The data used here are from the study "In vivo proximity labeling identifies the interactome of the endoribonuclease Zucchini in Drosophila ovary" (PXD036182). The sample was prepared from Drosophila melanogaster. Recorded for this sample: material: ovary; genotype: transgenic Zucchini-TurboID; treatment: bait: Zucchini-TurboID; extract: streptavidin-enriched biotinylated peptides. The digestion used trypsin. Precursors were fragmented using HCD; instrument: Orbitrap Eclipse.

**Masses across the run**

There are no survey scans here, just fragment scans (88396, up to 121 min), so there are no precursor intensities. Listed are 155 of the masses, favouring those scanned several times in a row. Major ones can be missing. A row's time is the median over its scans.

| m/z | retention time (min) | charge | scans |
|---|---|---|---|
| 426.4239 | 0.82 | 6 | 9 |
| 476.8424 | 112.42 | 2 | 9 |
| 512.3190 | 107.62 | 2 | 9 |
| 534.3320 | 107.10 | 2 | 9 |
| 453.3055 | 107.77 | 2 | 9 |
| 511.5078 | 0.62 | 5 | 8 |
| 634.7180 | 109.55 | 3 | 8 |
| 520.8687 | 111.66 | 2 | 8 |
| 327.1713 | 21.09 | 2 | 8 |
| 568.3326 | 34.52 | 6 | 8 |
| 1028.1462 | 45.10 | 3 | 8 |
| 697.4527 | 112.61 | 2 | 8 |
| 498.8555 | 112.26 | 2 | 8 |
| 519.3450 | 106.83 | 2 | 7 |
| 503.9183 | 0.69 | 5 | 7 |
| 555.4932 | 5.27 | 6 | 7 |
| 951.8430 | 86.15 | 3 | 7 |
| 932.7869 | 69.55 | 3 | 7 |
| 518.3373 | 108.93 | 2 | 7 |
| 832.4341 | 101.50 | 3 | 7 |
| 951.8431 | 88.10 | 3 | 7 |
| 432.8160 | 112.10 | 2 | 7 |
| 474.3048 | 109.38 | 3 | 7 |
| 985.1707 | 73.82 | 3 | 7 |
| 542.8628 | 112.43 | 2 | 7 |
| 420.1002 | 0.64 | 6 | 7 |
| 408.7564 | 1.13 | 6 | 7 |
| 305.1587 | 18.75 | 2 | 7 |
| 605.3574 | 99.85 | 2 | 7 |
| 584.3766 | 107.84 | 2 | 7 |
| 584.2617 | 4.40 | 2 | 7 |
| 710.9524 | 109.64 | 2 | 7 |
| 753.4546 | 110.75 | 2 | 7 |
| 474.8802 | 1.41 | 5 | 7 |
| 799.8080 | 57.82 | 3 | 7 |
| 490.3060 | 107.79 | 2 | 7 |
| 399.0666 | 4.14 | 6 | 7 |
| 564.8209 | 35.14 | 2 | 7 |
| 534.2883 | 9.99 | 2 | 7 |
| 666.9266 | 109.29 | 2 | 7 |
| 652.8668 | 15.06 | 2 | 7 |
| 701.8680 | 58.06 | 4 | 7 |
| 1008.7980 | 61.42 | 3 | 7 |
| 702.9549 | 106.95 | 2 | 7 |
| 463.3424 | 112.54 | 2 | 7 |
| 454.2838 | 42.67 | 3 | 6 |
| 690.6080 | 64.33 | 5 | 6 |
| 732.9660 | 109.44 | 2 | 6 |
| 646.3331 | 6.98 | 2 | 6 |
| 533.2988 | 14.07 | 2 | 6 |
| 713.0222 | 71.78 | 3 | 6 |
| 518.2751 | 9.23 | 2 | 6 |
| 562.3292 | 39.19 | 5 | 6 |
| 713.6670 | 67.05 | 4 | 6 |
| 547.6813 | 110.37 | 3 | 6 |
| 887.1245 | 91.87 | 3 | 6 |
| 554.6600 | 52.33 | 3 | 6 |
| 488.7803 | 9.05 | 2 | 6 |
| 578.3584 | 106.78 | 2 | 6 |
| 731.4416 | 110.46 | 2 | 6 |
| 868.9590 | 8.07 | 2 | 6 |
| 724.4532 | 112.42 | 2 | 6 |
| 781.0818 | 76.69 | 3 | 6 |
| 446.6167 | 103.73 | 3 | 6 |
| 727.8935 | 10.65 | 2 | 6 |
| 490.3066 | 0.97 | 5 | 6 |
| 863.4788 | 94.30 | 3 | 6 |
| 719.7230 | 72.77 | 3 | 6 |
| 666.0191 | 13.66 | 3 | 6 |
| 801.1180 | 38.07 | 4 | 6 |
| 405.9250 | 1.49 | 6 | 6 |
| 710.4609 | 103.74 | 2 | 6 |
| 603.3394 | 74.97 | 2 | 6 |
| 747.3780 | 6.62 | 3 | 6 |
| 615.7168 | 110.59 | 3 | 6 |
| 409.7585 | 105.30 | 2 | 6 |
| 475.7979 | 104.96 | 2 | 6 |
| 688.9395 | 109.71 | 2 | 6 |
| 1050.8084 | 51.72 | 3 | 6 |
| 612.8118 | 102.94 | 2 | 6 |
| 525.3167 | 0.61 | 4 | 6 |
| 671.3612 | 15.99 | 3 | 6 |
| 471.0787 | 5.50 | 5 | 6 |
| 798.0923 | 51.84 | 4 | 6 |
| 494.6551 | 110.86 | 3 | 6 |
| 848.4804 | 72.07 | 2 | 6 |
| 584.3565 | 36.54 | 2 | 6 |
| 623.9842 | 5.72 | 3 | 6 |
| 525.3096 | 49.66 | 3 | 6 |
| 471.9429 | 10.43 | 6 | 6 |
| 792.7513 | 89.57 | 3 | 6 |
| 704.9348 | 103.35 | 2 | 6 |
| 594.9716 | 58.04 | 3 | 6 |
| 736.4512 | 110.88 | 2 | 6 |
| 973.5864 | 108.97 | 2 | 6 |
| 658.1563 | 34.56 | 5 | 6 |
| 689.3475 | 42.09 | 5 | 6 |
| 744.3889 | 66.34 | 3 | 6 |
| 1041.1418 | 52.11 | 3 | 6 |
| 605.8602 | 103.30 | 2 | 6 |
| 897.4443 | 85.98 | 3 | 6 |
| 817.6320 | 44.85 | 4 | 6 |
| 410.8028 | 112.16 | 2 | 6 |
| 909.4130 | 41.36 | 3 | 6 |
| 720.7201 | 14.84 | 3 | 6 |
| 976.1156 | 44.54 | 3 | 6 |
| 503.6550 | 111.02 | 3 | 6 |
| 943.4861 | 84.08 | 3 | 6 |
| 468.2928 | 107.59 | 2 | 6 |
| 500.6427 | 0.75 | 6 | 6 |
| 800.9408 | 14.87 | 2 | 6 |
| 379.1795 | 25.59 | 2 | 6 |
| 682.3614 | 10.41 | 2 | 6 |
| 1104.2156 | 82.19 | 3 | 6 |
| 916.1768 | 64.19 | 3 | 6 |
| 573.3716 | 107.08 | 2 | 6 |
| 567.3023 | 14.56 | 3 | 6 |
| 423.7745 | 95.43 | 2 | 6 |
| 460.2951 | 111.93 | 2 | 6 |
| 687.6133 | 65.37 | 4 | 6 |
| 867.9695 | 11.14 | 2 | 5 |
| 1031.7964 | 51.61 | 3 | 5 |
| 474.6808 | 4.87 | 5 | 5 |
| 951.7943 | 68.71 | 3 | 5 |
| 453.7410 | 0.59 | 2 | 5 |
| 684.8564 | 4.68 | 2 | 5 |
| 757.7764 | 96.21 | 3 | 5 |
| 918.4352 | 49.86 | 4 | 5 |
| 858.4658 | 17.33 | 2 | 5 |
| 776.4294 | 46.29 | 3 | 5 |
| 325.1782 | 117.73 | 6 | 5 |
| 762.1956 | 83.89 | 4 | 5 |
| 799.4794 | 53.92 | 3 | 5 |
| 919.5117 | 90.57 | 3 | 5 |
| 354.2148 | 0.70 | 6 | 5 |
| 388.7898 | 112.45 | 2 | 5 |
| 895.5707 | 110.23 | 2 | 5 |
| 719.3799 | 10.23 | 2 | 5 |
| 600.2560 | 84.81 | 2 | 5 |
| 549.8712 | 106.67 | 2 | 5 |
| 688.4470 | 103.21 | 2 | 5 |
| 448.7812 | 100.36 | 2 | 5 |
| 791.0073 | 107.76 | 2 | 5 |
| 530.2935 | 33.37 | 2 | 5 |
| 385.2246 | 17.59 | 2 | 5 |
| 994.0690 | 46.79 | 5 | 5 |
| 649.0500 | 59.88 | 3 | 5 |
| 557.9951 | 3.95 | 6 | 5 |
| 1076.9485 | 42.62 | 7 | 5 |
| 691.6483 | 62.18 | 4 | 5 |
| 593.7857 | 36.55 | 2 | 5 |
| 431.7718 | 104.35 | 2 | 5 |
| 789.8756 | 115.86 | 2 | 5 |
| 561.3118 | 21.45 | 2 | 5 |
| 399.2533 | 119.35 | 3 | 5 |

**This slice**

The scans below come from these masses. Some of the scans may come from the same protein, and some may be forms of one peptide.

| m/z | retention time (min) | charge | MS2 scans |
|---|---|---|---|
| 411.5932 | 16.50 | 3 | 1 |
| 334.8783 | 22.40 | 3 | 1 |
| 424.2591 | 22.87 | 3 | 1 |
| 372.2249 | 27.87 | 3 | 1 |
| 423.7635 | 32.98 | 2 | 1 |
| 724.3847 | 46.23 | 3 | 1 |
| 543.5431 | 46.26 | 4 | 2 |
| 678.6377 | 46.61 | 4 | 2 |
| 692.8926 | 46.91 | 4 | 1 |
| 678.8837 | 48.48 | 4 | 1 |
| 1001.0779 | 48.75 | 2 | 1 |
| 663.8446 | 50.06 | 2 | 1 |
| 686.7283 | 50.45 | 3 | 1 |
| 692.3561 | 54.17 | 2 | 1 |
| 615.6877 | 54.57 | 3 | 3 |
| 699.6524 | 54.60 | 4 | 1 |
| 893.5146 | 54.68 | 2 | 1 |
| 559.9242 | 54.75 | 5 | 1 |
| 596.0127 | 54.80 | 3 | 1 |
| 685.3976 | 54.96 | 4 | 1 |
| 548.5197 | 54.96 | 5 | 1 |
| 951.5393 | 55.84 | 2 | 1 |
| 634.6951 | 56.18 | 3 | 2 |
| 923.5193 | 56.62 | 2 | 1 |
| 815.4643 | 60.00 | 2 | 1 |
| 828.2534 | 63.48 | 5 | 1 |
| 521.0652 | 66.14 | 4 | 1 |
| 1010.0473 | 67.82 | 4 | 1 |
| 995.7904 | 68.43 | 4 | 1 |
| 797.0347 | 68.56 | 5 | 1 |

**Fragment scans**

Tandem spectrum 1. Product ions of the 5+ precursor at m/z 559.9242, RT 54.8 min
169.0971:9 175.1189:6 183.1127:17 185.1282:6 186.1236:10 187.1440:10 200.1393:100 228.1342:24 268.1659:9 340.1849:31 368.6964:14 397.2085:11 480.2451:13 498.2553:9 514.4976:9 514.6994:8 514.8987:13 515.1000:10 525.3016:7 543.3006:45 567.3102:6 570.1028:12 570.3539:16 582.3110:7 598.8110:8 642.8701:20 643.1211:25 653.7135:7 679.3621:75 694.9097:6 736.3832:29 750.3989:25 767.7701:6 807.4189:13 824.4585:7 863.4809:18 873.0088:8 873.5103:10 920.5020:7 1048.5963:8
Peak annotations:
  175.1189 y1+
  582.3110 y6+
  679.3621 y7+
  340.1849 y7++
  750.3989 y8+
  863.4809 y9+
  1048.5963 y10+
  694.9097 y13++
  873.0088 y16++
  767.7701 y21+++
  514.4976 y24^5
  228.1342 b2+
  200.1393 a2+
  169.0971 AP internal
  185.1282 LA internal
  268.1659 IPG internal
  397.2085 PGIE internal
  498.2553 PGIET internal
  514.6994 y24^5 13C
  514.8987 y24^5 13C2
  515.1000 y24^5 13C3
  873.5103 y16++ 13C
Rank 1: NIPGIETINVDKLNLLK[Carbamidomethyl]LAPGGHVGR, 0.35
Source protein: Large ribosomal subunit protein uL4 (RpL4, P09180), if the peptide is right

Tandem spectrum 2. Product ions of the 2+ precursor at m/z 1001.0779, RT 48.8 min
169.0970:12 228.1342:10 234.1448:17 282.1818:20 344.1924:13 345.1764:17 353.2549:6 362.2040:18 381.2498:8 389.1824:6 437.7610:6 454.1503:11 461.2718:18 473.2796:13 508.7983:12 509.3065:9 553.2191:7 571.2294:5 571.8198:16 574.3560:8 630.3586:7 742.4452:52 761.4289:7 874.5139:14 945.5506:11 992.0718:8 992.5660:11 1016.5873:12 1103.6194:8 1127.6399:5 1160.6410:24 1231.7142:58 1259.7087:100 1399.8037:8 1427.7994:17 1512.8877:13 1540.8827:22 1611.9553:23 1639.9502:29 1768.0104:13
Peak annotations:
  234.1448 y2+
  362.2040 y3+
  461.2718 y4+
  574.3560 y5+
  742.4452 y7+
  1127.6399 y12+
  761.4289 b7+
  874.5139 b8+
  945.5506 b9+
  1016.5873 b10+
  508.7983 b10++
  1103.6194 b11+
  1160.6410 b12+
  1259.7087 b13+
  630.3586 b13++
  1427.7994 b15+
  1540.8827 b16+
  1639.9502 b17+
  1768.0104 b18+
  344.1924 y3-H2O+
  345.1764 y3-NH3+
  571.8198 b12-H2O++
  1231.7142 a13+
  1399.8037 a15+
  1512.8877 a16+
  1611.9553 a17+
  992.0718 p-H2O++
  992.5660 p-NH3++
  169.0970 PA internal
  228.1342 VQ internal
  282.1818 PAL internal
  381.2498 VPAL internal
  509.3065 PALVQ internal
Rank 1: RYALVSAIAASGVPALVQSK, 0.99
Source protein: Large ribosomal subunit protein uL4 (RpL4, P09180)

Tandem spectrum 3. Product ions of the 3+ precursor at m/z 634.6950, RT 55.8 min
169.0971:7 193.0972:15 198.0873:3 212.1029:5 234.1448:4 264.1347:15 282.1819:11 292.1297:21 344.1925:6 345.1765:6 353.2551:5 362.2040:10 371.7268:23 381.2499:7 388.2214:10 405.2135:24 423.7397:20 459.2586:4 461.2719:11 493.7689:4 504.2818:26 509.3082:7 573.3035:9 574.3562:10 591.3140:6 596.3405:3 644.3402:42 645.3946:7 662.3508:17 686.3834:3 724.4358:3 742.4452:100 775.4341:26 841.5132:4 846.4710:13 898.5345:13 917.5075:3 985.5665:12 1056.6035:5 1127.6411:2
Against scan 2, the neutral mass is about 99.08 Da lighter. Shared peaks include scan 2's y2+, y3+, y4+, y5+, y7+ and y12+. Shifted by that mass: scan 2's b7+ to 662.3508 (b6+ here), b8+ to 775.4341 (b7+ here), b9+ to 846.4710 (b8+ here), b10+ to 917.5075 (b9+ here).
Peak annotations:
  234.1448 y2+
  362.2040 y3+
  461.2719 y4+
  574.3562 y5+
  645.3946 y6+
  742.4452 y7+
  371.7268 y7++
  841.5132 y8+
  898.5345 y9+
  985.5665 y10+
  1056.6035 y11+
  1127.6411 y12+
  292.1297 b2+
  405.2135 b3+
  504.2818 b4+
  591.3140 b5+
  662.3508 b6+
  775.4341 b7+
  846.4710 b8+
  917.5075 b9+
  344.1925 y3-H2O+
  345.1765 y3-NH3+
  724.4358 y7-H2O+
  573.3035 b5-H2O+
  644.3402 b6-H2O+
  193.0972 a1+
  264.1347 a2+
  169.0971 PA internal
  282.1819 PAL internal
  381.2499 VPAL internal
  509.3082 PALVQ internal
  596.3405 PALVQS internal
Rank 1: [Carbamidomethyl]-YALVSAIAASGVPALVQSK, 0.70
Source protein: Large ribosomal subunit protein uL4 (RpL4, P09180), if the peptide is right

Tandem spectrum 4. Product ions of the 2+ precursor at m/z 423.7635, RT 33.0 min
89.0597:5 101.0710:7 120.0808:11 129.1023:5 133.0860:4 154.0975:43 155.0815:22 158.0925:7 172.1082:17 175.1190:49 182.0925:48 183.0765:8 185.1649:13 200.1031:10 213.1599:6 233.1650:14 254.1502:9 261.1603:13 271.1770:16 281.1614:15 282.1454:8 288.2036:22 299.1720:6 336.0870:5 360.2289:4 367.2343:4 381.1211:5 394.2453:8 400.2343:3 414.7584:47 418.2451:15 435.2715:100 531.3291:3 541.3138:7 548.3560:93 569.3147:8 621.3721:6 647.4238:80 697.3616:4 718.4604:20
Peak annotations:
  175.1190 y1+
  288.2036 y2+
  435.2715 y3+
  548.3560 y4+
  647.4238 y5+
  718.4604 y6+
  200.1031 b2+
  299.1720 b3+
  158.0925 y1-NH3+
  418.2451 y3-NH3+
  531.3291 y4-NH3+
  182.0925 b2-H2O+
  183.0765 b2-NH3+
  281.1614 b3-H2O+
  282.1454 b3-NH3+
  394.2453 b4-H2O+
  541.3138 b5-H2O+
  101.0710 a1+
  172.1082 a2+
  271.1770 a3+
  414.7584 p-H2O++
  185.1649 VI-CO internal
  213.1599 VI internal
  233.1650 IF-CO internal
  261.1603 IF internal
  360.2289 VIF internal
  120.0808 immonium F
Rank 1: QAVIFLR, 0.99
Source protein: Large ribosomal subunit protein uL4 (RpL4, P09180)

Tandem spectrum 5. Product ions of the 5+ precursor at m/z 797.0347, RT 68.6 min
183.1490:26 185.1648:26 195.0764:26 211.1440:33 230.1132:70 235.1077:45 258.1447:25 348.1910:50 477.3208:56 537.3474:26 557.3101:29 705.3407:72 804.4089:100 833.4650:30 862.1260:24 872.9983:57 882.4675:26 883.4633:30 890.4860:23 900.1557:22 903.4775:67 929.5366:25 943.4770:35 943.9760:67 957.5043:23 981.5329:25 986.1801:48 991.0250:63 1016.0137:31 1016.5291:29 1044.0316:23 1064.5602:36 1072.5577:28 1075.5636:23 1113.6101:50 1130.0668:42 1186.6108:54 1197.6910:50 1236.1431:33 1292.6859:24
Peak annotations:
  705.3407 y6+
  804.4089 y7+
  903.4775 y8+
  1113.6101 y10+
  557.3101 y10++
  1064.5602 y31+++
  235.1077 b2+
  348.1910 b3+
  258.1447 y2-NH3+
  230.1132 AAS internal
Rank 1: YALVSAIAASGVPALVQSKGHVIDGVSEFPLVVSDEVQK via the M+1 peak, 0.60
Source protein: Large ribosomal subunit protein uL4 (RpL4, P09180), if the peptide is right

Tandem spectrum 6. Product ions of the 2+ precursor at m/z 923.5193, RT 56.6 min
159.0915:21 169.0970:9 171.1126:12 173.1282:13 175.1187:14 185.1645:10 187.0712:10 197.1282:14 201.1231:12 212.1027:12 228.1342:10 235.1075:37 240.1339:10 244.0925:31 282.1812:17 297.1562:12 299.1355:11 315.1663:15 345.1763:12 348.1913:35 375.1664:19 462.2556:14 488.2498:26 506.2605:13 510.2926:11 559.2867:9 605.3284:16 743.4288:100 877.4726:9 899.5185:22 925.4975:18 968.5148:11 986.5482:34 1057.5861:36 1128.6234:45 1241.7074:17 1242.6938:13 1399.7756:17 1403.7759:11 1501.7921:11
Peak annotations:
  462.2556 y4+
  743.4288 y7+
  899.5185 y9+
  986.5482 y10+
  1057.5861 y11+
  1128.6234 y12+
  1241.7074 y13+
  1399.7756 y15+
  235.1075 b2+
  348.1913 b3+
  605.3284 b6+
  345.1763 y3-H2O+
  169.0970 PA internal
  197.1282 VP internal
  282.1812 PAL internal
  315.1663 ASGV internal
  510.2926 PALVQ[Deamidated] internal
Rank 1: YALVSAIAASGVPALVQ[Deamidated]SK, 0.95
Source protein: Large ribosomal subunit protein uL4 (RpL4, P09180)

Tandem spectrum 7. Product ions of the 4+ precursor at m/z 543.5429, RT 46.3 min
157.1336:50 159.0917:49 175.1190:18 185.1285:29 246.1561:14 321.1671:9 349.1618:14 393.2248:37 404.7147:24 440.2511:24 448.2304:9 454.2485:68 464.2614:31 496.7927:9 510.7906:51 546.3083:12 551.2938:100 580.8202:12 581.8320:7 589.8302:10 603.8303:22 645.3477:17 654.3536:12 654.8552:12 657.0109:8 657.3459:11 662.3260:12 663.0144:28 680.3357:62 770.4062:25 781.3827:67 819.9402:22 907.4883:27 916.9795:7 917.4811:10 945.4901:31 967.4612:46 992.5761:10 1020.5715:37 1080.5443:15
Peak annotations:
  175.1190 y1+
  246.1561 y2+
  393.2248 y3+
  464.2614 y4+
  551.2938 y5+
  680.3357 y6+
  781.3827 y7+
  967.4612 y8+
  1080.5443 y9+
  770.4062 y13++
  819.9402 y14++
  916.9795 y16++
  945.4901 y17++
  663.0144 y18+++
  185.1285 b2+
  546.3083 b11++
  662.3260 y6-H2O+
  157.1336 a2+
  349.1618 PGGH internal
  448.2304 PGGHV internal
  159.0917 immonium W
  917.4811 y16++ 13C
Rank 1: LAPGGHVGRFVIWTESAFAR, 0.99
Source protein: Large ribosomal subunit protein uL4 (RpL4, P09180)

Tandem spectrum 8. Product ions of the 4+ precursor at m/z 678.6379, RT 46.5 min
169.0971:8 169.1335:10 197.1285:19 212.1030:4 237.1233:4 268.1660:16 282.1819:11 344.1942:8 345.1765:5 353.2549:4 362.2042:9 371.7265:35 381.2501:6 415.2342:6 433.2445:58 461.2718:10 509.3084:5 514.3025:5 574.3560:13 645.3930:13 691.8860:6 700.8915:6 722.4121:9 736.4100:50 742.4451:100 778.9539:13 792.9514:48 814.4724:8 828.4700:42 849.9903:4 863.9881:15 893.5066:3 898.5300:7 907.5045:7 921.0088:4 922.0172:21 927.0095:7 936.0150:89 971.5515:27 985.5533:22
Compared with scan 2, the neutral mass is about 710.38 Da heavier. Shared peaks include scan 2's y3+, y4+, y5+ and y7+. Moved by the same mass, divided by the ion's charge: scan 2's b10++ to 863.9881 (b16++ here).
Peak annotations:
  362.2042 y3+
  461.2718 y4+
  574.3560 y5+
  645.3930 y6+
  742.4451 y7+
  371.7265 y7++
  898.5300 y9+
  700.8915 b12++
  736.4100 b13++
  792.9514 b14++
  828.4700 b15++
  863.9881 b16++
  907.5045 b17++
  936.0150 b18++
  344.1942 y3-H2O+
  345.1765 y3-NH3+
  691.8860 b12-H2O++
  927.0095 b18-H2O++
  169.0971 PA internal
  169.1335 VP-CO internal
  197.1285 VP internal
  268.1660 VPA internal
  282.1819 PAL internal
  381.2501 VPAL internal
  509.3084 PALVQ internal
Rank 1: VNVNQRRYALVSAIAASGVPALVQSK, 0.99
Source protein: Large ribosomal subunit protein uL4 (RpL4, P09180)

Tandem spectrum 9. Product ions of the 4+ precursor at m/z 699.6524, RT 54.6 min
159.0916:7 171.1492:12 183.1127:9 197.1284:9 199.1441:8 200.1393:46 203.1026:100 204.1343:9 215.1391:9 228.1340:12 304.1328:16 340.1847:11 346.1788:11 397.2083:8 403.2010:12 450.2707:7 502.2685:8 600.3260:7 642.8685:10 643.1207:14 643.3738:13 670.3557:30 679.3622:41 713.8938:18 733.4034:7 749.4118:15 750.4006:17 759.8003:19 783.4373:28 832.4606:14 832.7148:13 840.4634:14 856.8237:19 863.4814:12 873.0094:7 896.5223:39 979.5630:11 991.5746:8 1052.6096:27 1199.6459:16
Peak annotations:
  679.3622 y7+
  340.1847 y7++
  750.4006 y8+
  863.4814 y9+
  991.5746 y10+
  873.0094 y16++
  979.5630 y18++
  856.8237 y24+++
  642.8685 y24++++
  228.1340 b2+
  200.1393 a2+
  397.2083 PGIE internal
  643.1207 y24++++ 13C
  643.3738 y24++++ 13C2
Rank 1: NIPGIETINVDK[Carbamidomethyl]LNLLKLAPGGHVGR, 0.30
Source protein: Large ribosomal subunit protein uL4 (RpL4, P09180), if the peptide is right

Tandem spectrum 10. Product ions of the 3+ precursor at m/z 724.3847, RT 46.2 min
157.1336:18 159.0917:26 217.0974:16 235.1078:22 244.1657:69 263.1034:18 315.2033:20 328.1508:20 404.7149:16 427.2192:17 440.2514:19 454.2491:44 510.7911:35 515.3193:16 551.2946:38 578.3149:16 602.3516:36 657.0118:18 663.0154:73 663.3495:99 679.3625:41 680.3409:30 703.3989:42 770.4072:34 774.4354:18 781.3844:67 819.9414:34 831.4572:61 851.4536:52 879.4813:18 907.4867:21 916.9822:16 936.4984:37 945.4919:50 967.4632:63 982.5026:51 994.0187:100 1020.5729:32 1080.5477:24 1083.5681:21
The same neutral mass as scan 7, at another charge and at about the same time. The peaks in common include that scan's y7+, y8+, y9+, y13++, y14++, y16++, y17++ and y18+++.
Peak annotations:
  551.2946 y5+
  680.3409 y6+
  781.3844 y7+
  967.4632 y8+
  1080.5477 y9+
  770.4072 y13++
  819.9414 y14++
  916.9822 y16++
  945.4919 y17++
  994.0187 y18++
  663.0154 y18+++
  157.1336 a2+
  159.0917 immonium W
  663.3495 y18+++ 13C
Rank 1: LAPGGHVGRFVIWTESAFAR, 0.90
Source protein: Large ribosomal subunit protein uL4 (RpL4, P09180)
Probably mixed in: FDPTEVKLVYLRC[Carbamidomethyl]VGGEVGATSSLAPK, 4+, precursor 724.13. Ions: y2+ 244.1657, b2+ 263.1034, y3+ 315.2033, y5+ 515.3193, y6+ 602.3516, y7+ 703.3989, y8+ 774.4354, y9+ 831.4572

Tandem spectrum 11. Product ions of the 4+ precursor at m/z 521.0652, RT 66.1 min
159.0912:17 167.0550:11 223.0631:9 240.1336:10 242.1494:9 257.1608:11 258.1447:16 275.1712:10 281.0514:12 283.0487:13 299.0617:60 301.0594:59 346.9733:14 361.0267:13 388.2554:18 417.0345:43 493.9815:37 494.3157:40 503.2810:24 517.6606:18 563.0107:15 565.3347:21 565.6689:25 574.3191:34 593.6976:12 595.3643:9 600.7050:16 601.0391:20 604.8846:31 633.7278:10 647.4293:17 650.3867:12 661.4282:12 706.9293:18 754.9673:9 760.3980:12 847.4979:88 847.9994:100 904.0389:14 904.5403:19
Peak annotations:
  275.1712 y2+
  388.2554 y3+
  503.2810 y4+
  574.3191 y5+
  760.3980 y6+
  563.0107 y13+++
  600.7050 y14+++
  633.7278 y15+++
  604.8846 b10++
  661.4282 b11++
  847.4979 b14++
  565.3347 b14+++
  904.0389 b15++
  257.1608 y2-H2O+
  258.1447 y2-NH3+
  159.0912 immonium W
  565.6689 b14+++ 13C
  601.0391 y14+++ 13C
  847.9994 b14++ 13C
  904.5403 b15++ 13C
Rank 1: [Gln->pyro-Glu]-QAVIFLRRLKIWADIQK, 0.99
Source protein: Large ribosomal subunit protein uL4 (RpL4, P09180)

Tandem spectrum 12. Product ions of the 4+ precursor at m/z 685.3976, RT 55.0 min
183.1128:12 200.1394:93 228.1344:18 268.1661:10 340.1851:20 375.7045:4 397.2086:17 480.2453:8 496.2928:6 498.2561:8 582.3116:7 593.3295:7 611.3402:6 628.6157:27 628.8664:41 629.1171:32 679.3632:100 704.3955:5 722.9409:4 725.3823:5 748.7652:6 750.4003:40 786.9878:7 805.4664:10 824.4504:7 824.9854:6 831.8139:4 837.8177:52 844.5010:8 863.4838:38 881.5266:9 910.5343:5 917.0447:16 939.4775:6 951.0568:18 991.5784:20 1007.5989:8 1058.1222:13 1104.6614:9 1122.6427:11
Peak annotations:
  582.3116 y6+
  679.3632 y7+
  340.1851 y7++
  750.4003 y8+
  375.7045 y8++
  863.4838 y9+
  991.5784 y10+
  496.2928 y10++
  1104.6614 y11+
  722.9409 y14++
  786.9878 y15++
  844.5010 y16++
  951.0568 y18++
  1007.5989 y19++
  1058.1222 y20++
  1122.6427 y21++
  748.7652 y21+++
  805.4664 y23+++
  837.8177 y24+++
  628.6157 y24++++
  228.1344 b2+
  725.3823 b7+
  704.3955 b13++
  200.1394 a2+
  268.1661 IPG internal
  397.2086 PGIE internal
  498.2561 PGIET internal
  611.3402 PGIETI internal
  628.8664 y24++++ 13C
  629.1171 y24++++ 13C2
Rank 1: NIPGIETINVDKLNLLKLAPGGHVGR, 0.99
Source protein: Large ribosomal subunit protein uL4 (RpL4, P09180)

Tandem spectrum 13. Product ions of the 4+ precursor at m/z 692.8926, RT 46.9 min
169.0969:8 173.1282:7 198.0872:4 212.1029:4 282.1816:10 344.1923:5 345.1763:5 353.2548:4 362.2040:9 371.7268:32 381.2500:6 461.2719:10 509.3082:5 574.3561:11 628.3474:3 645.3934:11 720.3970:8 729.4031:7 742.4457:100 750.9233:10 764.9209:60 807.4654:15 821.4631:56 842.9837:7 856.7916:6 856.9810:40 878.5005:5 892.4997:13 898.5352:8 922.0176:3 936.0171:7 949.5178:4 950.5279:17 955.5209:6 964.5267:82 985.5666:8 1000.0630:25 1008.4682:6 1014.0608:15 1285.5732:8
Peak annotations:
  362.2040 y3+
  461.2719 y4+
  574.3561 y5+
  645.3934 y6+
  742.4457 y7+
  371.7268 y7++
  898.5352 y9+
  985.5666 y10+
  729.4031 b12++
  764.9209 b13++
  821.4631 b14++
  856.9810 b15++
  892.4997 b16++
  936.0171 b17++
  964.5267 b18++
  1014.0608 b19++
  344.1923 y3-H2O+
  345.1763 y3-NH3+
  720.3970 b12-H2O++
  955.5209 b18-H2O++
  169.0969 PA internal
  282.1816 PAL internal
  381.2500 VPAL internal
  509.3082 PALVQ internal
Rank 1: [Carbamidomethyl]-VNVNQRRYALVSAIAASGVPALVQSK, 0.30
Source protein: Large ribosomal subunit protein uL4 (RpL4, P09180), if the peptide is right

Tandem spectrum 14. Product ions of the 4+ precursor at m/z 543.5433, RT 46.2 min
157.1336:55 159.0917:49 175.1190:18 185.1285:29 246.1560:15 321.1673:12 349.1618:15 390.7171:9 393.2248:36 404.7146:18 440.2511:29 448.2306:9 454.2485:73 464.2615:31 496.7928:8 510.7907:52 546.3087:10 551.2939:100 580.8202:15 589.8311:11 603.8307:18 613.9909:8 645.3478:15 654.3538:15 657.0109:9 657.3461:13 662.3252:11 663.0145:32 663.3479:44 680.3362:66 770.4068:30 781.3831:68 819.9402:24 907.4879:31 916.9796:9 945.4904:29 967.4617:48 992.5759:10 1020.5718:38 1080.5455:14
Same precursor as scan 7 and at about the same time. Recurring here: scan 7's y7+, y8+, y9+, y13++, y14++, y16++, y17++ and y18+++.
Peak annotations:
  175.1190 y1+
  246.1560 y2+
  393.2248 y3+
  464.2615 y4+
  551.2939 y5+
  680.3362 y6+
  781.3831 y7+
  967.4617 y8+
  1080.5455 y9+
  770.4068 y13++
  819.9402 y14++
  916.9796 y16++
  945.4904 y17++
  663.0145 y18+++
  185.1285 b2+
  546.3087 b11++
  662.3252 y6-H2O+
  157.1336 a2+
  349.1618 PGGH internal
  448.2306 PGGHV internal
  159.0917 immonium W
  663.3479 y18+++ 13C
Rank 1: LAPGGHVGRFVIWTESAFAR, 0.99
Source protein: Large ribosomal subunit protein uL4 (RpL4, P09180)

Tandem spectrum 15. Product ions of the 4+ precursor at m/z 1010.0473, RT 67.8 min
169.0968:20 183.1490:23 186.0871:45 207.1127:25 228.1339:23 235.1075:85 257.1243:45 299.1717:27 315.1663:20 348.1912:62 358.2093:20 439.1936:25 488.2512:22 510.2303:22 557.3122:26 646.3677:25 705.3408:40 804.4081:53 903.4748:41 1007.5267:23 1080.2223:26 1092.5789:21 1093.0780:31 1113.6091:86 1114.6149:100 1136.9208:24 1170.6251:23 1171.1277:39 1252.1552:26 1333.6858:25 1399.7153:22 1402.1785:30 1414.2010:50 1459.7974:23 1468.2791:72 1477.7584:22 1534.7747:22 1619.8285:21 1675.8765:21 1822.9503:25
Peak annotations:
  705.3408 y6+
  804.4081 y7+
  903.4748 y8+
  1113.6091 y10+
  557.3122 y10++
  235.1075 b2+
  348.1912 b3+
  207.1127 a2+
  315.1663 VQS internal
  358.2093 FPL internal
  1114.6149 y10+ 13C
Rank 1: YALVSAIAASGVPALVQSKGH[Carbamidomethyl]VIDGVSEFPLVVSDEVQK, 0.15; else YALVSAIAASGVPALVQSK[Carbamidomethyl]GHVIDGVSEFPLVVSDEVQK, 0.10
The fragments leave the site open.
Source protein: Large ribosomal subunit protein uL4 (RpL4, P09180), if the peptide is right

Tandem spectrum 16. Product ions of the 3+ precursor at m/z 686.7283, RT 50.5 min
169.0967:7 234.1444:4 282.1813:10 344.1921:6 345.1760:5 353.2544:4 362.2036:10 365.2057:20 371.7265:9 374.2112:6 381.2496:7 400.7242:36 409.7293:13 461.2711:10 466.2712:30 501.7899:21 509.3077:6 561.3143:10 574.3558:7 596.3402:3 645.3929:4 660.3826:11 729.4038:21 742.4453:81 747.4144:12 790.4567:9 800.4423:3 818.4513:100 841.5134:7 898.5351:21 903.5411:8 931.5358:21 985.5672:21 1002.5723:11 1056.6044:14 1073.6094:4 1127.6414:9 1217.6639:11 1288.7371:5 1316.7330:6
Against scan 2, the neutral mass is about 57.02 Da heavier. Shared peaks include scan 2's y2+, y3+, y4+, y5+, y7+ and y12+. Moved by the same mass: that scan's b7+ to 818.4513, b8+ to 931.5358, b9+ to 1002.5723, b10+ to 1073.6094, b12+ to 1217.6639.
Peak annotations:
  234.1444 y2+
  362.2036 y3+
  461.2711 y4+
  574.3558 y5+
  645.3929 y6+
  742.4453 y7+
  371.7265 y7++
  841.5134 y8+
  898.5351 y9+
  985.5672 y10+
  1056.6044 y11+
  1127.6414 y12+
  561.3143 b4+
  660.3826 b5+
  747.4144 b6+
  374.2112 b6++
  818.4513 b7+
  409.7293 b7++
  931.5358 b8+
  466.2712 b8++
  1002.5723 b9+
  501.7899 b9++
  1073.6094 b10+
  1217.6639 b12+
  1316.7330 b13+
  344.1921 y3-H2O+
  345.1760 y3-NH3+
  729.4038 b6-H2O+
  365.2057 b6-H2O++
  800.4423 b7-H2O+
  400.7242 b7-H2O++
  790.4567 b16-H2O++
  903.5411 a8+
  1288.7371 a13+
  169.0967 PA internal
  282.1813 PAL internal
  381.2496 VPAL internal
  509.3077 PALVQ internal
  596.3402 PALVQS internal
Rank 1: [Carbamidomethyl]-RYALVSAIAASGVPALVQSK, 0.60
Source protein: Large ribosomal subunit protein uL4 (RpL4, P09180), if the peptide is right

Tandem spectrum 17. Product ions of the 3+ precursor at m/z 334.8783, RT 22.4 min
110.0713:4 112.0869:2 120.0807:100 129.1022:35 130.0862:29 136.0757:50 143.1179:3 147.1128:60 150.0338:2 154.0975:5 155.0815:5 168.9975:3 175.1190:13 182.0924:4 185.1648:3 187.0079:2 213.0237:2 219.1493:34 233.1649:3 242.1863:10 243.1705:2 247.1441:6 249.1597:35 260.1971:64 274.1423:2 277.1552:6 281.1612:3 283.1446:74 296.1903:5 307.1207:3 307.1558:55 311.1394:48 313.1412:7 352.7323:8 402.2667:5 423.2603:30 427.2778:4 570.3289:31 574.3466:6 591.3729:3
Peak annotations:
  175.1190 y1+
  591.3729 y4+
  296.1903 y4++
  352.7323 y5++
  402.2667 y6++
  427.2778 y3-NH3+
  574.3466 y4-NH3+
  182.0924 b2-H2O+
  281.1612 b3-H2O+
  112.0869 immonium R-NH3
  120.0807 immonium F
Rank 1: QAVIFLRR, 0.99
Source protein: Large ribosomal subunit protein uL4 (RpL4, P09180)

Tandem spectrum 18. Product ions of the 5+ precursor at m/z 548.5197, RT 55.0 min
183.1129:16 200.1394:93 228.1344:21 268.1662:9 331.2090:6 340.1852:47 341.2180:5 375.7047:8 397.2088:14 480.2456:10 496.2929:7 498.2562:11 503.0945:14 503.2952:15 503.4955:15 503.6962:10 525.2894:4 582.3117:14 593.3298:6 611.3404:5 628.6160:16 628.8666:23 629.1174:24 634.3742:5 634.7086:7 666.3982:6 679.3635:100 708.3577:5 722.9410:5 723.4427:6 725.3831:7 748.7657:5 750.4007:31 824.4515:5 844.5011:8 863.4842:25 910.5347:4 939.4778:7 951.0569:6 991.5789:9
Same neutral mass as scan 12, at another charge and at about the same time. The peaks in common include scan 12's y8++, y9+, y10+, y10++, y14++, y16++, y18++ and y21+++.
Peak annotations:
  331.2090 y3+
  525.2894 y5+
  582.3117 y6+
  679.3635 y7+
  340.1852 y7++
  750.4007 y8+
  375.7047 y8++
  863.4842 y9+
  991.5789 y10+
  496.2929 y10++
  666.3982 y13++
  722.9410 y14++
  844.5011 y16++
  951.0569 y18++
  634.3742 y18+++
  748.7657 y21+++
  503.0945 y24^5
  228.1344 b2+
  725.3831 b7+
  708.3577 b7-NH3+
  200.1394 a2+
  268.1662 IPG internal
  341.2180 LNL internal
  397.2088 PGIE internal
  498.2562 PGIET internal
  611.3404 PGIETI internal
  503.2952 y24^5 13C
  503.4955 y24^5 13C2
  503.6962 y24^5 13C3
  634.7086 y18+++ 13C
  723.4427 y14++ 13C
Rank 1: NIPGIETINVDKLNLLKLAPGGHVGR, 0.99
Source protein: Large ribosomal subunit protein uL4 (RpL4, P09180)

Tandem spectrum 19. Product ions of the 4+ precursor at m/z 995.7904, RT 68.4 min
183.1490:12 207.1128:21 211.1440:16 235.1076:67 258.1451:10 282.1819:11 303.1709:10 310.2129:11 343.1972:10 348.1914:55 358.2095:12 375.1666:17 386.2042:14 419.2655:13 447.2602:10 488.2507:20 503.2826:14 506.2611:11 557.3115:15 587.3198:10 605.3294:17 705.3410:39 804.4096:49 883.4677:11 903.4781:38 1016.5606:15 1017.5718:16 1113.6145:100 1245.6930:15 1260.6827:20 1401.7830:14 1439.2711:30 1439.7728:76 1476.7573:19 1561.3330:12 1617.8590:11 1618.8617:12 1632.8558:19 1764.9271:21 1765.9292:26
Compared with scan 6, the neutral mass is about 2134.11 Da heavier. Shared peaks include that scan's b2+, b3+ and b6+.
Peak annotations:
  503.2826 y4+
  705.3410 y6+
  804.4096 y7+
  903.4781 y8+
  1016.5606 y9+
  1113.6145 y10+
  557.3115 y10++
  1260.6827 y11+
  1476.7573 y13+
  1632.8558 y15+
  1439.2711 y27++
  235.1076 b2+
  348.1914 b3+
  447.2602 b4+
  605.3294 b6+
  258.1451 y2-NH3+
  587.3198 b6-H2O+
  207.1128 a2+
  419.2655 a4+
  183.1490 PL-CO internal
  211.1440 PL internal
  282.1819 PAL internal
  310.2129 PLV internal
  343.1972 SAIA internal
  358.2095 FPL internal
  1017.5718 y9+ 13C
  1439.7728 y27++ 13C
Rank 1: YALVSAIAASGVPALVQSKGHVIDGVSEFPLVVSDEVQK, 0.90
Source protein: Large ribosomal subunit protein uL4 (RpL4, P09180)

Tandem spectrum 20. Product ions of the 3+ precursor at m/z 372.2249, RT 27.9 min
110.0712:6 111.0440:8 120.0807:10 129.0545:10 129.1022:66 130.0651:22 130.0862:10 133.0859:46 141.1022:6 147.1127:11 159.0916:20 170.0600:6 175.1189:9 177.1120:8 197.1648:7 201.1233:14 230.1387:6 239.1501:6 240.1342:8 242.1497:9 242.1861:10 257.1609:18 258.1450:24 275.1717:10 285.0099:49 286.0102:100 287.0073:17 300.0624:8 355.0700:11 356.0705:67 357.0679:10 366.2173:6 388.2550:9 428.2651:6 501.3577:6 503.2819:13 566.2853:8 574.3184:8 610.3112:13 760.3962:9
Relative to scan 11, this peptide measures about 966.58 Da lighter. Shared peaks include scan 11's y2+, y3+, y4+, y5+ and y6+.
Peak annotations:
  147.1127 y1+
  275.1717 y2+
  388.2550 y3+
  503.2819 y4+
  574.3184 y5+
  760.3962 y6+
  242.1861 b2+
  129.1022 y1-H2O+
  130.0862 y1-NH3+
  257.1609 y2-H2O+
  258.1450 y2-NH3+
  366.2173 p-H2O+++
  159.0916 immonium W
Rank 1: LKIWADIQK, 0.99
Source protein: Large ribosomal subunit protein uL4 (RpL4, P09180)

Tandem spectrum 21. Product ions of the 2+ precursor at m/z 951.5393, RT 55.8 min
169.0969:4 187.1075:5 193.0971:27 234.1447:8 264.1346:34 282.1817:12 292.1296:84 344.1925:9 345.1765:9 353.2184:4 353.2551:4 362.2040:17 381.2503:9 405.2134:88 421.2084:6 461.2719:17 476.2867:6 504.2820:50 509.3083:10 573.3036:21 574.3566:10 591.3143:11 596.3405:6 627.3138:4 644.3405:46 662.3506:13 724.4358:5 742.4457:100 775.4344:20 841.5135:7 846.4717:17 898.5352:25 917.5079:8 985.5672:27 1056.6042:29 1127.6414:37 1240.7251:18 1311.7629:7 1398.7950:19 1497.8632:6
Relative to scan 2, the neutral mass is about 99.08 Da lighter. Shared peaks include that scan's y2+, y3+, y4+, y5+, y7+ and y12+. Moved by the same mass: that scan's b7+ to 662.3506 (b6+ here), b8+ to 775.4344 (b7+ here), b9+ to 846.4717 (b8+ here), b10+ to 917.5079 (b9+ here).
Peak annotations:
  234.1447 y2+
  362.2040 y3+
  461.2719 y4+
  574.3566 y5+
  742.4457 y7+
  841.5135 y8+
  898.5352 y9+
  985.5672 y10+
  1056.6042 y11+
  1127.6414 y12+
  1240.7251 y13+
  1311.7629 y14+
  1398.7950 y15+
  1497.8632 y16+
  292.1296 b2+
  405.2134 b3+
  504.2820 b4+
  591.3143 b5+
  662.3506 b6+
  775.4344 b7+
  846.4717 b8+
  917.5079 b9+
  344.1925 y3-H2O+
  345.1765 y3-NH3+
  724.4358 y7-H2O+
  573.3036 b5-H2O+
  644.3405 b6-H2O+
  193.0971 a1+
  264.1346 a2+
  476.2867 a4+
  169.0969 PA internal
  187.1075 VS internal
  282.1817 PAL internal
  381.2503 VPAL internal
  509.3083 PALVQ internal
  596.3405 PALVQS internal
Rank 1: [Carbamidomethyl]-YALVSAIAASGVPALVQSK, 0.75
Source protein: Large ribosomal subunit protein uL4 (RpL4, P09180), if the peptide is right

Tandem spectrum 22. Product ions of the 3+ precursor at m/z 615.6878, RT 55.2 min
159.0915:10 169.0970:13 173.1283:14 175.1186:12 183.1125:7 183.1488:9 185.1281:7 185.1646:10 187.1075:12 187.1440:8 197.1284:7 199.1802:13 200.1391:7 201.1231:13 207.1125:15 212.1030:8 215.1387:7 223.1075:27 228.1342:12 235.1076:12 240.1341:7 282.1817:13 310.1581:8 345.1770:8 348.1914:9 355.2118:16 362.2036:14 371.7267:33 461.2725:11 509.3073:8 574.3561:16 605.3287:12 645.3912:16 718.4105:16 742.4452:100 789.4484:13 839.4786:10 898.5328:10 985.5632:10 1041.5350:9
Relative to scan 6, the neutral mass is about 0.98 Da lighter. Shared peaks include that scan's b2+, b3+ and b6+. Shifted by that mass: that scan's y4+ to 461.2725, y7+ to 742.4452, y9+ to 898.5328, y10+ to 985.5632.
Peak annotations:
  362.2036 y3+
  461.2725 y4+
  574.3561 y5+
  645.3912 y6+
  742.4452 y7+
  371.7267 y7++
  898.5328 y9+
  985.5632 y10+
  235.1076 b2+
  348.1914 b3+
  605.3287 b6+
  718.4105 b7+
  789.4484 b8+
  345.1770 y3-NH3+
  207.1125 a2+
  169.0970 PA internal
  185.1281 AL internal
  187.1075 VS internal
  197.1284 VP internal
  200.1391 VQ-CO internal
  228.1342 VQ internal
  282.1817 PAL internal
  509.3073 PALVQ internal
Rank 1: YALVSAIAASGVPALVQSK, 0.99
Source protein: Large ribosomal subunit protein uL4 (RpL4, P09180)

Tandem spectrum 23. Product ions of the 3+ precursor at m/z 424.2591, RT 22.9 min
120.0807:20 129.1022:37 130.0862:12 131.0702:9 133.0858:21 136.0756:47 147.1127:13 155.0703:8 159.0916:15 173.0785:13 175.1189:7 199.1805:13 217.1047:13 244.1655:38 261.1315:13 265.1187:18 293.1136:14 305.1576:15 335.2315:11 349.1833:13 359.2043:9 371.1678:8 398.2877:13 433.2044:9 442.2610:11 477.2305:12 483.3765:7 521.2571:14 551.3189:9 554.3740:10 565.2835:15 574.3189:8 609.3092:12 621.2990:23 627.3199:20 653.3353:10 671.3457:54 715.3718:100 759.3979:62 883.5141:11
Relative to scan 20, this peptide measures about 156.10 Da heavier. The peaks in common include that scan's y1+ and y5+. Moved by the same mass: scan 20's b2+ to 398.2877 (b3+ here).
Peak annotations:
  147.1127 y1+
  574.3189 y5+
  398.2877 b3+
  883.5141 b7+
  442.2610 b7++
  129.1022 y1-H2O+
  130.0862 y1-NH3+
  159.0916 immonium W
Rank 1: RLKIWADIQK, 0.90
Source protein: Large ribosomal subunit protein uL4 (RpL4, P09180)

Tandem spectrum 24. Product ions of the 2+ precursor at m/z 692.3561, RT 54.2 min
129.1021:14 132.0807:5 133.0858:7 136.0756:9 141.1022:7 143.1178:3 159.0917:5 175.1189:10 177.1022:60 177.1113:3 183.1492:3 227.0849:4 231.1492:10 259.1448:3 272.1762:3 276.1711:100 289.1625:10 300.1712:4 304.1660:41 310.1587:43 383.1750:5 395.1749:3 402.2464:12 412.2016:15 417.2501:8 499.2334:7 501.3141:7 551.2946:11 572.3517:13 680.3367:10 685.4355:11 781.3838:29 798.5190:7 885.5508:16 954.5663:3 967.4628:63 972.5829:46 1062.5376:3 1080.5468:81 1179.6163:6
Against scan 10, this peptide measures about 787.43 Da lighter. Shared peaks include that scan's y5+, y6+, y7+, y8+ and y9+.
Peak annotations:
  175.1189 y1+
  551.2946 y5+
  680.3367 y6+
  781.3838 y7+
  967.4628 y8+
  1080.5468 y9+
  1179.6163 y10+
  304.1660 b2+
  417.2501 b3+
  1062.5376 y9-H2O+
  177.1022 a1+
  276.1711 a2+
  272.1762 IW-CO internal
  300.1712 IW internal
  159.0917 immonium W
Rank 1: [Carbamidomethyl]-FVIWTESAFAR, 0.80
Source protein: Large ribosomal subunit protein uL4 (RpL4, P09180), if the peptide is right

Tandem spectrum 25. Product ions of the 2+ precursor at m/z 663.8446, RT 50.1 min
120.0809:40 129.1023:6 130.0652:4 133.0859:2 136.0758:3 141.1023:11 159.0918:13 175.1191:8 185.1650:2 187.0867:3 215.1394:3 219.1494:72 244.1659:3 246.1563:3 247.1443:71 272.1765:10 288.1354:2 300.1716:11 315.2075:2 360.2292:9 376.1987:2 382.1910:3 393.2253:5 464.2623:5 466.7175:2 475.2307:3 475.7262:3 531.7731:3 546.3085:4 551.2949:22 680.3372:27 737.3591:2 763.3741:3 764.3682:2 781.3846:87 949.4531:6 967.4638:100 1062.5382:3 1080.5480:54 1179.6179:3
Compared with scan 10, the neutral mass is about 844.46 Da lighter. Recurring here: that scan's y5+, y6+, y7+, y8+ and y9+.
Peak annotations:
  175.1191 y1+
  246.1563 y2+
  393.2253 y3+
  464.2623 y4+
  551.2949 y5+
  680.3372 y6+
  781.3846 y7+
  967.4638 y8+
  1080.5480 y9+
  1179.6179 y10+
  247.1443 b2+
  360.2292 b3+
  546.3085 b4+
  376.1987 y3-NH3+
  763.3741 y7-H2O+
  382.1910 y7-H2O++
  949.4531 y8-H2O+
  475.2307 y8-H2O++
  475.7262 y8-NH3++
  1062.5382 y9-H2O+
  531.7731 y9-H2O++
  219.1494 a2+
  272.1765 IW-CO internal
  288.1354 WT internal
  300.1716 IW internal
  120.0809 immonium F
  159.0918 immonium W
Rank 1: FVIWTESAFAR, 0.99
Source protein: Large ribosomal subunit protein uL4 (RpL4, P09180)

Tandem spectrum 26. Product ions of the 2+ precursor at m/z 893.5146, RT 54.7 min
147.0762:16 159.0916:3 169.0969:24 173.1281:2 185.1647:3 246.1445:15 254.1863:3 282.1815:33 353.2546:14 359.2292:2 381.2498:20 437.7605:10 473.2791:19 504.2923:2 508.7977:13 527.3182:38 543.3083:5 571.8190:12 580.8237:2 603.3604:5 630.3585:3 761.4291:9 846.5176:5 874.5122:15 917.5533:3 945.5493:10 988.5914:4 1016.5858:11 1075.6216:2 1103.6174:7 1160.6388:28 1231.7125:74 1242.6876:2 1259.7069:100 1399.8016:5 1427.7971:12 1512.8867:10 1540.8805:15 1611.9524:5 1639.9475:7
Relative to scan 2, this peptide measures about 215.13 Da lighter. Shared peaks include scan 2's b10++, b11+, b12+, b13+, b13++, b15+, b16+ and b17+. Shifted by that mass: scan 2's y3+ to 147.0762 (y1+ here), y4+ to 246.1445 (y2+ here), y5+ to 359.2292 (y3+ here), y7+ to 527.3182 (y5+ here).
Peak annotations:
  147.0762 y1+
  246.1445 y2+
  359.2292 y3+
  527.3182 y5+
  504.2923 b4+
  603.3604 b5+
  761.4291 b7+
  874.5122 b8+
  945.5493 b9+
  473.2791 b9++
  1016.5858 b10+
  508.7977 b10++
  1103.6174 b11+
  1160.6388 b12+
  580.8237 b12++
  1259.7069 b13+
  630.3585 b13++
  1427.7971 b15+
  1540.8805 b16+
  1639.9475 b17+
  543.3083 b11-H2O++
  571.8190 b12-H2O++
  1242.6876 b13-NH3+
  846.5176 a8+
  917.5533 a9+
  988.5914 a10+
  1075.6216 a11+
  1231.7125 a13+
  1399.8016 a15+
  1512.8867 a16+
  1611.9524 a17+
  169.0969 PA internal
  282.1815 PAL internal
  381.2498 VPAL internal
Rank 1: RYALVSAIAASGVPALVQ, 0.99
Source protein: Large ribosomal subunit protein uL4 (RpL4, P09180)

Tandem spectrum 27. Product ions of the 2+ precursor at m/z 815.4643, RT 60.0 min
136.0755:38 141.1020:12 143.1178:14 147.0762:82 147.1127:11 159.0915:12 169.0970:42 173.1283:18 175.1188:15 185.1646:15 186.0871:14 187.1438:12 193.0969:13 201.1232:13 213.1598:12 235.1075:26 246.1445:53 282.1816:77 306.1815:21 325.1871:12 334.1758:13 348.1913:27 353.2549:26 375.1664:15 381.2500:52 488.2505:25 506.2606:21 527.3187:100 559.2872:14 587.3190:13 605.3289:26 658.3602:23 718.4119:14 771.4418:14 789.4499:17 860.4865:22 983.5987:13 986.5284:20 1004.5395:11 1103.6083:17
Against scan 26, the neutral mass is about 156.10 Da lighter. Shared peaks include that scan's y1+, y2+ and y5+. Moved by the same mass: that scan's b4+ to 348.1913 (b3+ here), b7+ to 605.3289 (b6+ here), b8+ to 718.4119 (b7+ here), b9+ to 789.4499 (b8+ here), b10+ to 860.4865 (b9+ here).
Peak annotations:
  147.0762 y1+
  246.1445 y2+
  527.3187 y5+
  235.1075 b2+
  348.1913 b3+
  605.3289 b6+
  718.4119 b7+
  789.4499 b8+
  860.4865 b9+
  1004.5395 b11+
  1103.6083 b12+
  587.3190 b6-H2O+
  771.4418 b8-H2O+
  986.5284 b11-H2O+
  141.1020 PA-CO internal
  169.0970 PA internal
  185.1646 LV-CO internal
  213.1598 LV internal
  282.1816 PAL internal
  325.1871 GVPA internal
  381.2500 VPAL internal
  136.0755 immonium Y
Rank 1: YALVSAIAASGVPALVQ, 0.99
Source protein: Large ribosomal subunit protein uL4 (RpL4, P09180)

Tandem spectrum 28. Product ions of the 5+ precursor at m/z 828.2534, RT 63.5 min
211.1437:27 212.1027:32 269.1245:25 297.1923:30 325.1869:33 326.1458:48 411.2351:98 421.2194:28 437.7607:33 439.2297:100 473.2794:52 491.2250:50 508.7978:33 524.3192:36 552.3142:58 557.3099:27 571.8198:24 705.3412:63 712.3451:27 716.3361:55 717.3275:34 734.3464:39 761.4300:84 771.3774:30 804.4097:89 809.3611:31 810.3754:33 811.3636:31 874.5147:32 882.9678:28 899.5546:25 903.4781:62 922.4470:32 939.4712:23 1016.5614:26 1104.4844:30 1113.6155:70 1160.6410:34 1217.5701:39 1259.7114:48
Peak annotations:
  705.3412 y6+
  804.4097 y7+
  903.4781 y8+
  1016.5614 y9+
  1113.6155 y10+
  557.3099 y10++
  761.4300 b7+
  874.5147 b8+
  437.7607 b8++
  473.2794 b9++
  508.7978 b10++
  552.3142 b11++
  1160.6410 b12+
  1259.7114 b13+
  571.8198 b12-H2O++
  211.1437 PL internal
  325.1869 GVPA internal
Rank 1: RYALVSAIAASGVPALVQSKGHVIDGVSEFPLVVSDEVQK via the M+1 peak, 0.90
Source protein: Large ribosomal subunit protein uL4 (RpL4, P09180)

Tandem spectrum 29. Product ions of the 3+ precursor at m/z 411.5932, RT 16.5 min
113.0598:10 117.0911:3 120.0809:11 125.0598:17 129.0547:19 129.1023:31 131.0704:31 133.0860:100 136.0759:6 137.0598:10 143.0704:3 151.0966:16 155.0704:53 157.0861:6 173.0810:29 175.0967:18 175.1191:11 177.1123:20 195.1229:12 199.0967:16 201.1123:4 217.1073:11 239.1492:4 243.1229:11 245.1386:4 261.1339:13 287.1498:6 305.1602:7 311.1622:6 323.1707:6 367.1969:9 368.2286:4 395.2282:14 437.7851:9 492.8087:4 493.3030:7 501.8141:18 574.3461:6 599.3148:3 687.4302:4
Peak annotations:
  175.1191 y1+
  437.7851 y7++
  501.8141 y8++
  574.3461 y4-NH3+
  687.4302 y5-NH3+
  493.3030 y8-NH3++
  120.0809 immonium F
Rank 1: TKQAVIFLRR via the M+1 peak, 0.80
Source protein: Large ribosomal subunit protein uL4 (RpL4, P09180), if the peptide is right

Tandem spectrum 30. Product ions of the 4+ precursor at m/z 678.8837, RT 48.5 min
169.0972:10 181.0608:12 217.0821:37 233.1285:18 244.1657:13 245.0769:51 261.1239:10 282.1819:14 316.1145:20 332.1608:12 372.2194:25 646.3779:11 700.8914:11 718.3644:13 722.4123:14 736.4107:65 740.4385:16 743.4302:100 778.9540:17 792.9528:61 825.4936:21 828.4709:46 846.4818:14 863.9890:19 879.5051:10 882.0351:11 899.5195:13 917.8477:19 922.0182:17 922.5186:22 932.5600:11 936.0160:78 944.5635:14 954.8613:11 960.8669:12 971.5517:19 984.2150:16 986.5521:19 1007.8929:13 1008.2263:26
Compared with scan 8, the neutral mass is about 0.98 Da heavier. The peaks in common include that scan's b12++, b13++, b14++, b15++, b16++ and b18++. Shifted by that mass, divided by the ion's charge: scan 8's y6+ to 646.3779, y7+ to 743.4302, y7++ to 372.2194, y9+ to 899.5195.
Peak annotations:
  646.3779 y6+
  743.4302 y7+
  372.2194 y7++
  899.5195 y9+
  986.5521 y10+
  700.8914 b12++
  736.4107 b13++
  792.9528 b14++
  828.4709 b15++
  863.9890 b16++
  936.0160 b18++
  169.0972 PA internal
  217.0821 Q[Deamidated]S internal
  282.1819 PAL internal
Rank 1: VNVNQRRYALVSAIAASGVPALVQ[Deamidated]SK, 0.80
Source protein: Large ribosomal subunit protein uL4 (RpL4, P09180), if the peptide is right

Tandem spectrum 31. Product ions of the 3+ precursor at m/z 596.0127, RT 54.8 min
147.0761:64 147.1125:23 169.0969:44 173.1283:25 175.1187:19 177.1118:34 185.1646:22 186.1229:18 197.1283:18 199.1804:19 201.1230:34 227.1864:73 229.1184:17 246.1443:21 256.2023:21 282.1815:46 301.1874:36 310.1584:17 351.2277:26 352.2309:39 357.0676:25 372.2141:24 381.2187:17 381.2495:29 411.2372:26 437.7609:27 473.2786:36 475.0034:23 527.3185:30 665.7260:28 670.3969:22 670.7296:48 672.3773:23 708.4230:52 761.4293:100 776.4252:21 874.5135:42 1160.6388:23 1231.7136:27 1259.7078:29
Same neutral mass as scan 26, in a different charge state and at about the same time. The peaks in common include that scan's b7+, b8+, b9++, b12+, b13+, y1+, y2+ and y5+.
Peak annotations:
  147.0761 y1+
  246.1443 y2+
  527.3185 y5+
  761.4293 b7+
  381.2187 b7++
  874.5135 b8+
  437.7609 b8++
  473.2786 b9++
  1160.6388 b12+
  1259.7078 b13+
  229.1184 y2-NH3+
  672.3773 b6-H2O+
  372.2141 b7-H2O++
  1231.7136 a13+
  282.1815 PAL internal
  381.2495 VPAL internal
Rank 1: RYALVSAIAASGVPALVQ, 0.90
Source protein: Large ribosomal subunit protein uL4 (RpL4, P09180)

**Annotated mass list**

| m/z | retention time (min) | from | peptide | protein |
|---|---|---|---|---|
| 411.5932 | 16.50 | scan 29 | TKQAVIFLRR via the M+1 peak (uncertain) | RpL4, if the peptide is right |
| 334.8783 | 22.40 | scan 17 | QAVIFLRR | RpL4 |
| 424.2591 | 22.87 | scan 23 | RLKIWADIQK | RpL4 |
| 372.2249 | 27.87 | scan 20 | LKIWADIQK | RpL4 |
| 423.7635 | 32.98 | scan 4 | QAVIFLR | RpL4 |
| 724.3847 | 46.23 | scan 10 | LAPGGHVGRFVIWTESAFAR | RpL4 |
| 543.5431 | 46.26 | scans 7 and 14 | LAPGGHVGRFVIWTESAFAR | RpL4 |
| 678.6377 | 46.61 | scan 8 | VNVNQRRYALVSAIAASGVPALVQSK | RpL4 |
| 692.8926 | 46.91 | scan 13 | [Carbamidomethyl]-VNVNQRRYALVSAIAASGVPALVQSK (only a guess) | RpL4, if the peptide is right |
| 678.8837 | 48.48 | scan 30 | VNVNQRRYALVSAIAASGVPALVQ[Deamidated]SK (uncertain) | RpL4, if the peptide is right |
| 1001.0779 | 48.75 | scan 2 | RYALVSAIAASGVPALVQSK | RpL4 |
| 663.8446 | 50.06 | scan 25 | FVIWTESAFAR | RpL4 |
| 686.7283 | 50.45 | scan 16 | [Carbamidomethyl]-RYALVSAIAASGVPALVQSK (uncertain) | RpL4, if the peptide is right |
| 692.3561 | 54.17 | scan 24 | [Carbamidomethyl]-FVIWTESAFAR (uncertain) | RpL4, if the peptide is right |
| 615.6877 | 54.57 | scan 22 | YALVSAIAASGVPALVQSK | RpL4 |
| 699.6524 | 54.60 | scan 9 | NIPGIETINVDK[Carbamidomethyl]LNLLKLAPGGHVGR (only a guess) | RpL4, if the peptide is right |
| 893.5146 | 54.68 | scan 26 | RYALVSAIAASGVPALVQ | RpL4 |
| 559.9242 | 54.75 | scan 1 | NIPGIETINVDKLNLLK[Carbamidomethyl]LAPGGHVGR (only a guess) | RpL4, if the peptide is right |
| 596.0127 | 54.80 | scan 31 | RYALVSAIAASGVPALVQ | RpL4 |
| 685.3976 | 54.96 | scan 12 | NIPGIETINVDKLNLLKLAPGGHVGR | RpL4 |
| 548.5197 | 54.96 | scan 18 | NIPGIETINVDKLNLLKLAPGGHVGR | RpL4 |
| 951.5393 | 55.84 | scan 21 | [Carbamidomethyl]-YALVSAIAASGVPALVQSK (uncertain) | RpL4, if the peptide is right |
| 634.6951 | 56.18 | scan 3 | [Carbamidomethyl]-YALVSAIAASGVPALVQSK (uncertain) | RpL4, if the peptide is right |
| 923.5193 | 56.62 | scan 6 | YALVSAIAASGVPALVQ[Deamidated]SK | RpL4 |
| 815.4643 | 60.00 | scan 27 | YALVSAIAASGVPALVQ | RpL4 |
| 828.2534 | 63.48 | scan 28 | RYALVSAIAASGVPALVQSKGHVIDGVSEFPLVVSDEVQK via the M+1 peak | RpL4 |
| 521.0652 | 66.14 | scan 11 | [Gln->pyro-Glu]-QAVIFLRRLKIWADIQK | RpL4 |
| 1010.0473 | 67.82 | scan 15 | YALVSAIAASGVPALVQSKGH[Carbamidomethyl]VIDGVSEFPLVVSDEVQK (only a guess) | RpL4, if the peptide is right |
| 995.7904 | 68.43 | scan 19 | YALVSAIAASGVPALVQSKGHVIDGVSEFPLVVSDEVQK | RpL4 |
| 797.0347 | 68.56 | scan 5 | YALVSAIAASGVPALVQSKGHVIDGVSEFPLVVSDEVQK via the M+1 peak (uncertain) | RpL4, if the peptide is right |

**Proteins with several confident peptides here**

- Scans 2, 4, 6, 7, 8, 10, 11, 12, 14, 17, 18, 19, 20, 22, 23, 25, 26, 27, 28 and 31: 15 peptides of Large ribosomal subunit protein uL4 (RpL4, P09180). These scans cover residues 118-163, 169-185 and 226-262 of its 401 residues. Scans 1, 3, 5, 9, 13, 15, 16, 21, 24, 29 and 30 may belong here too.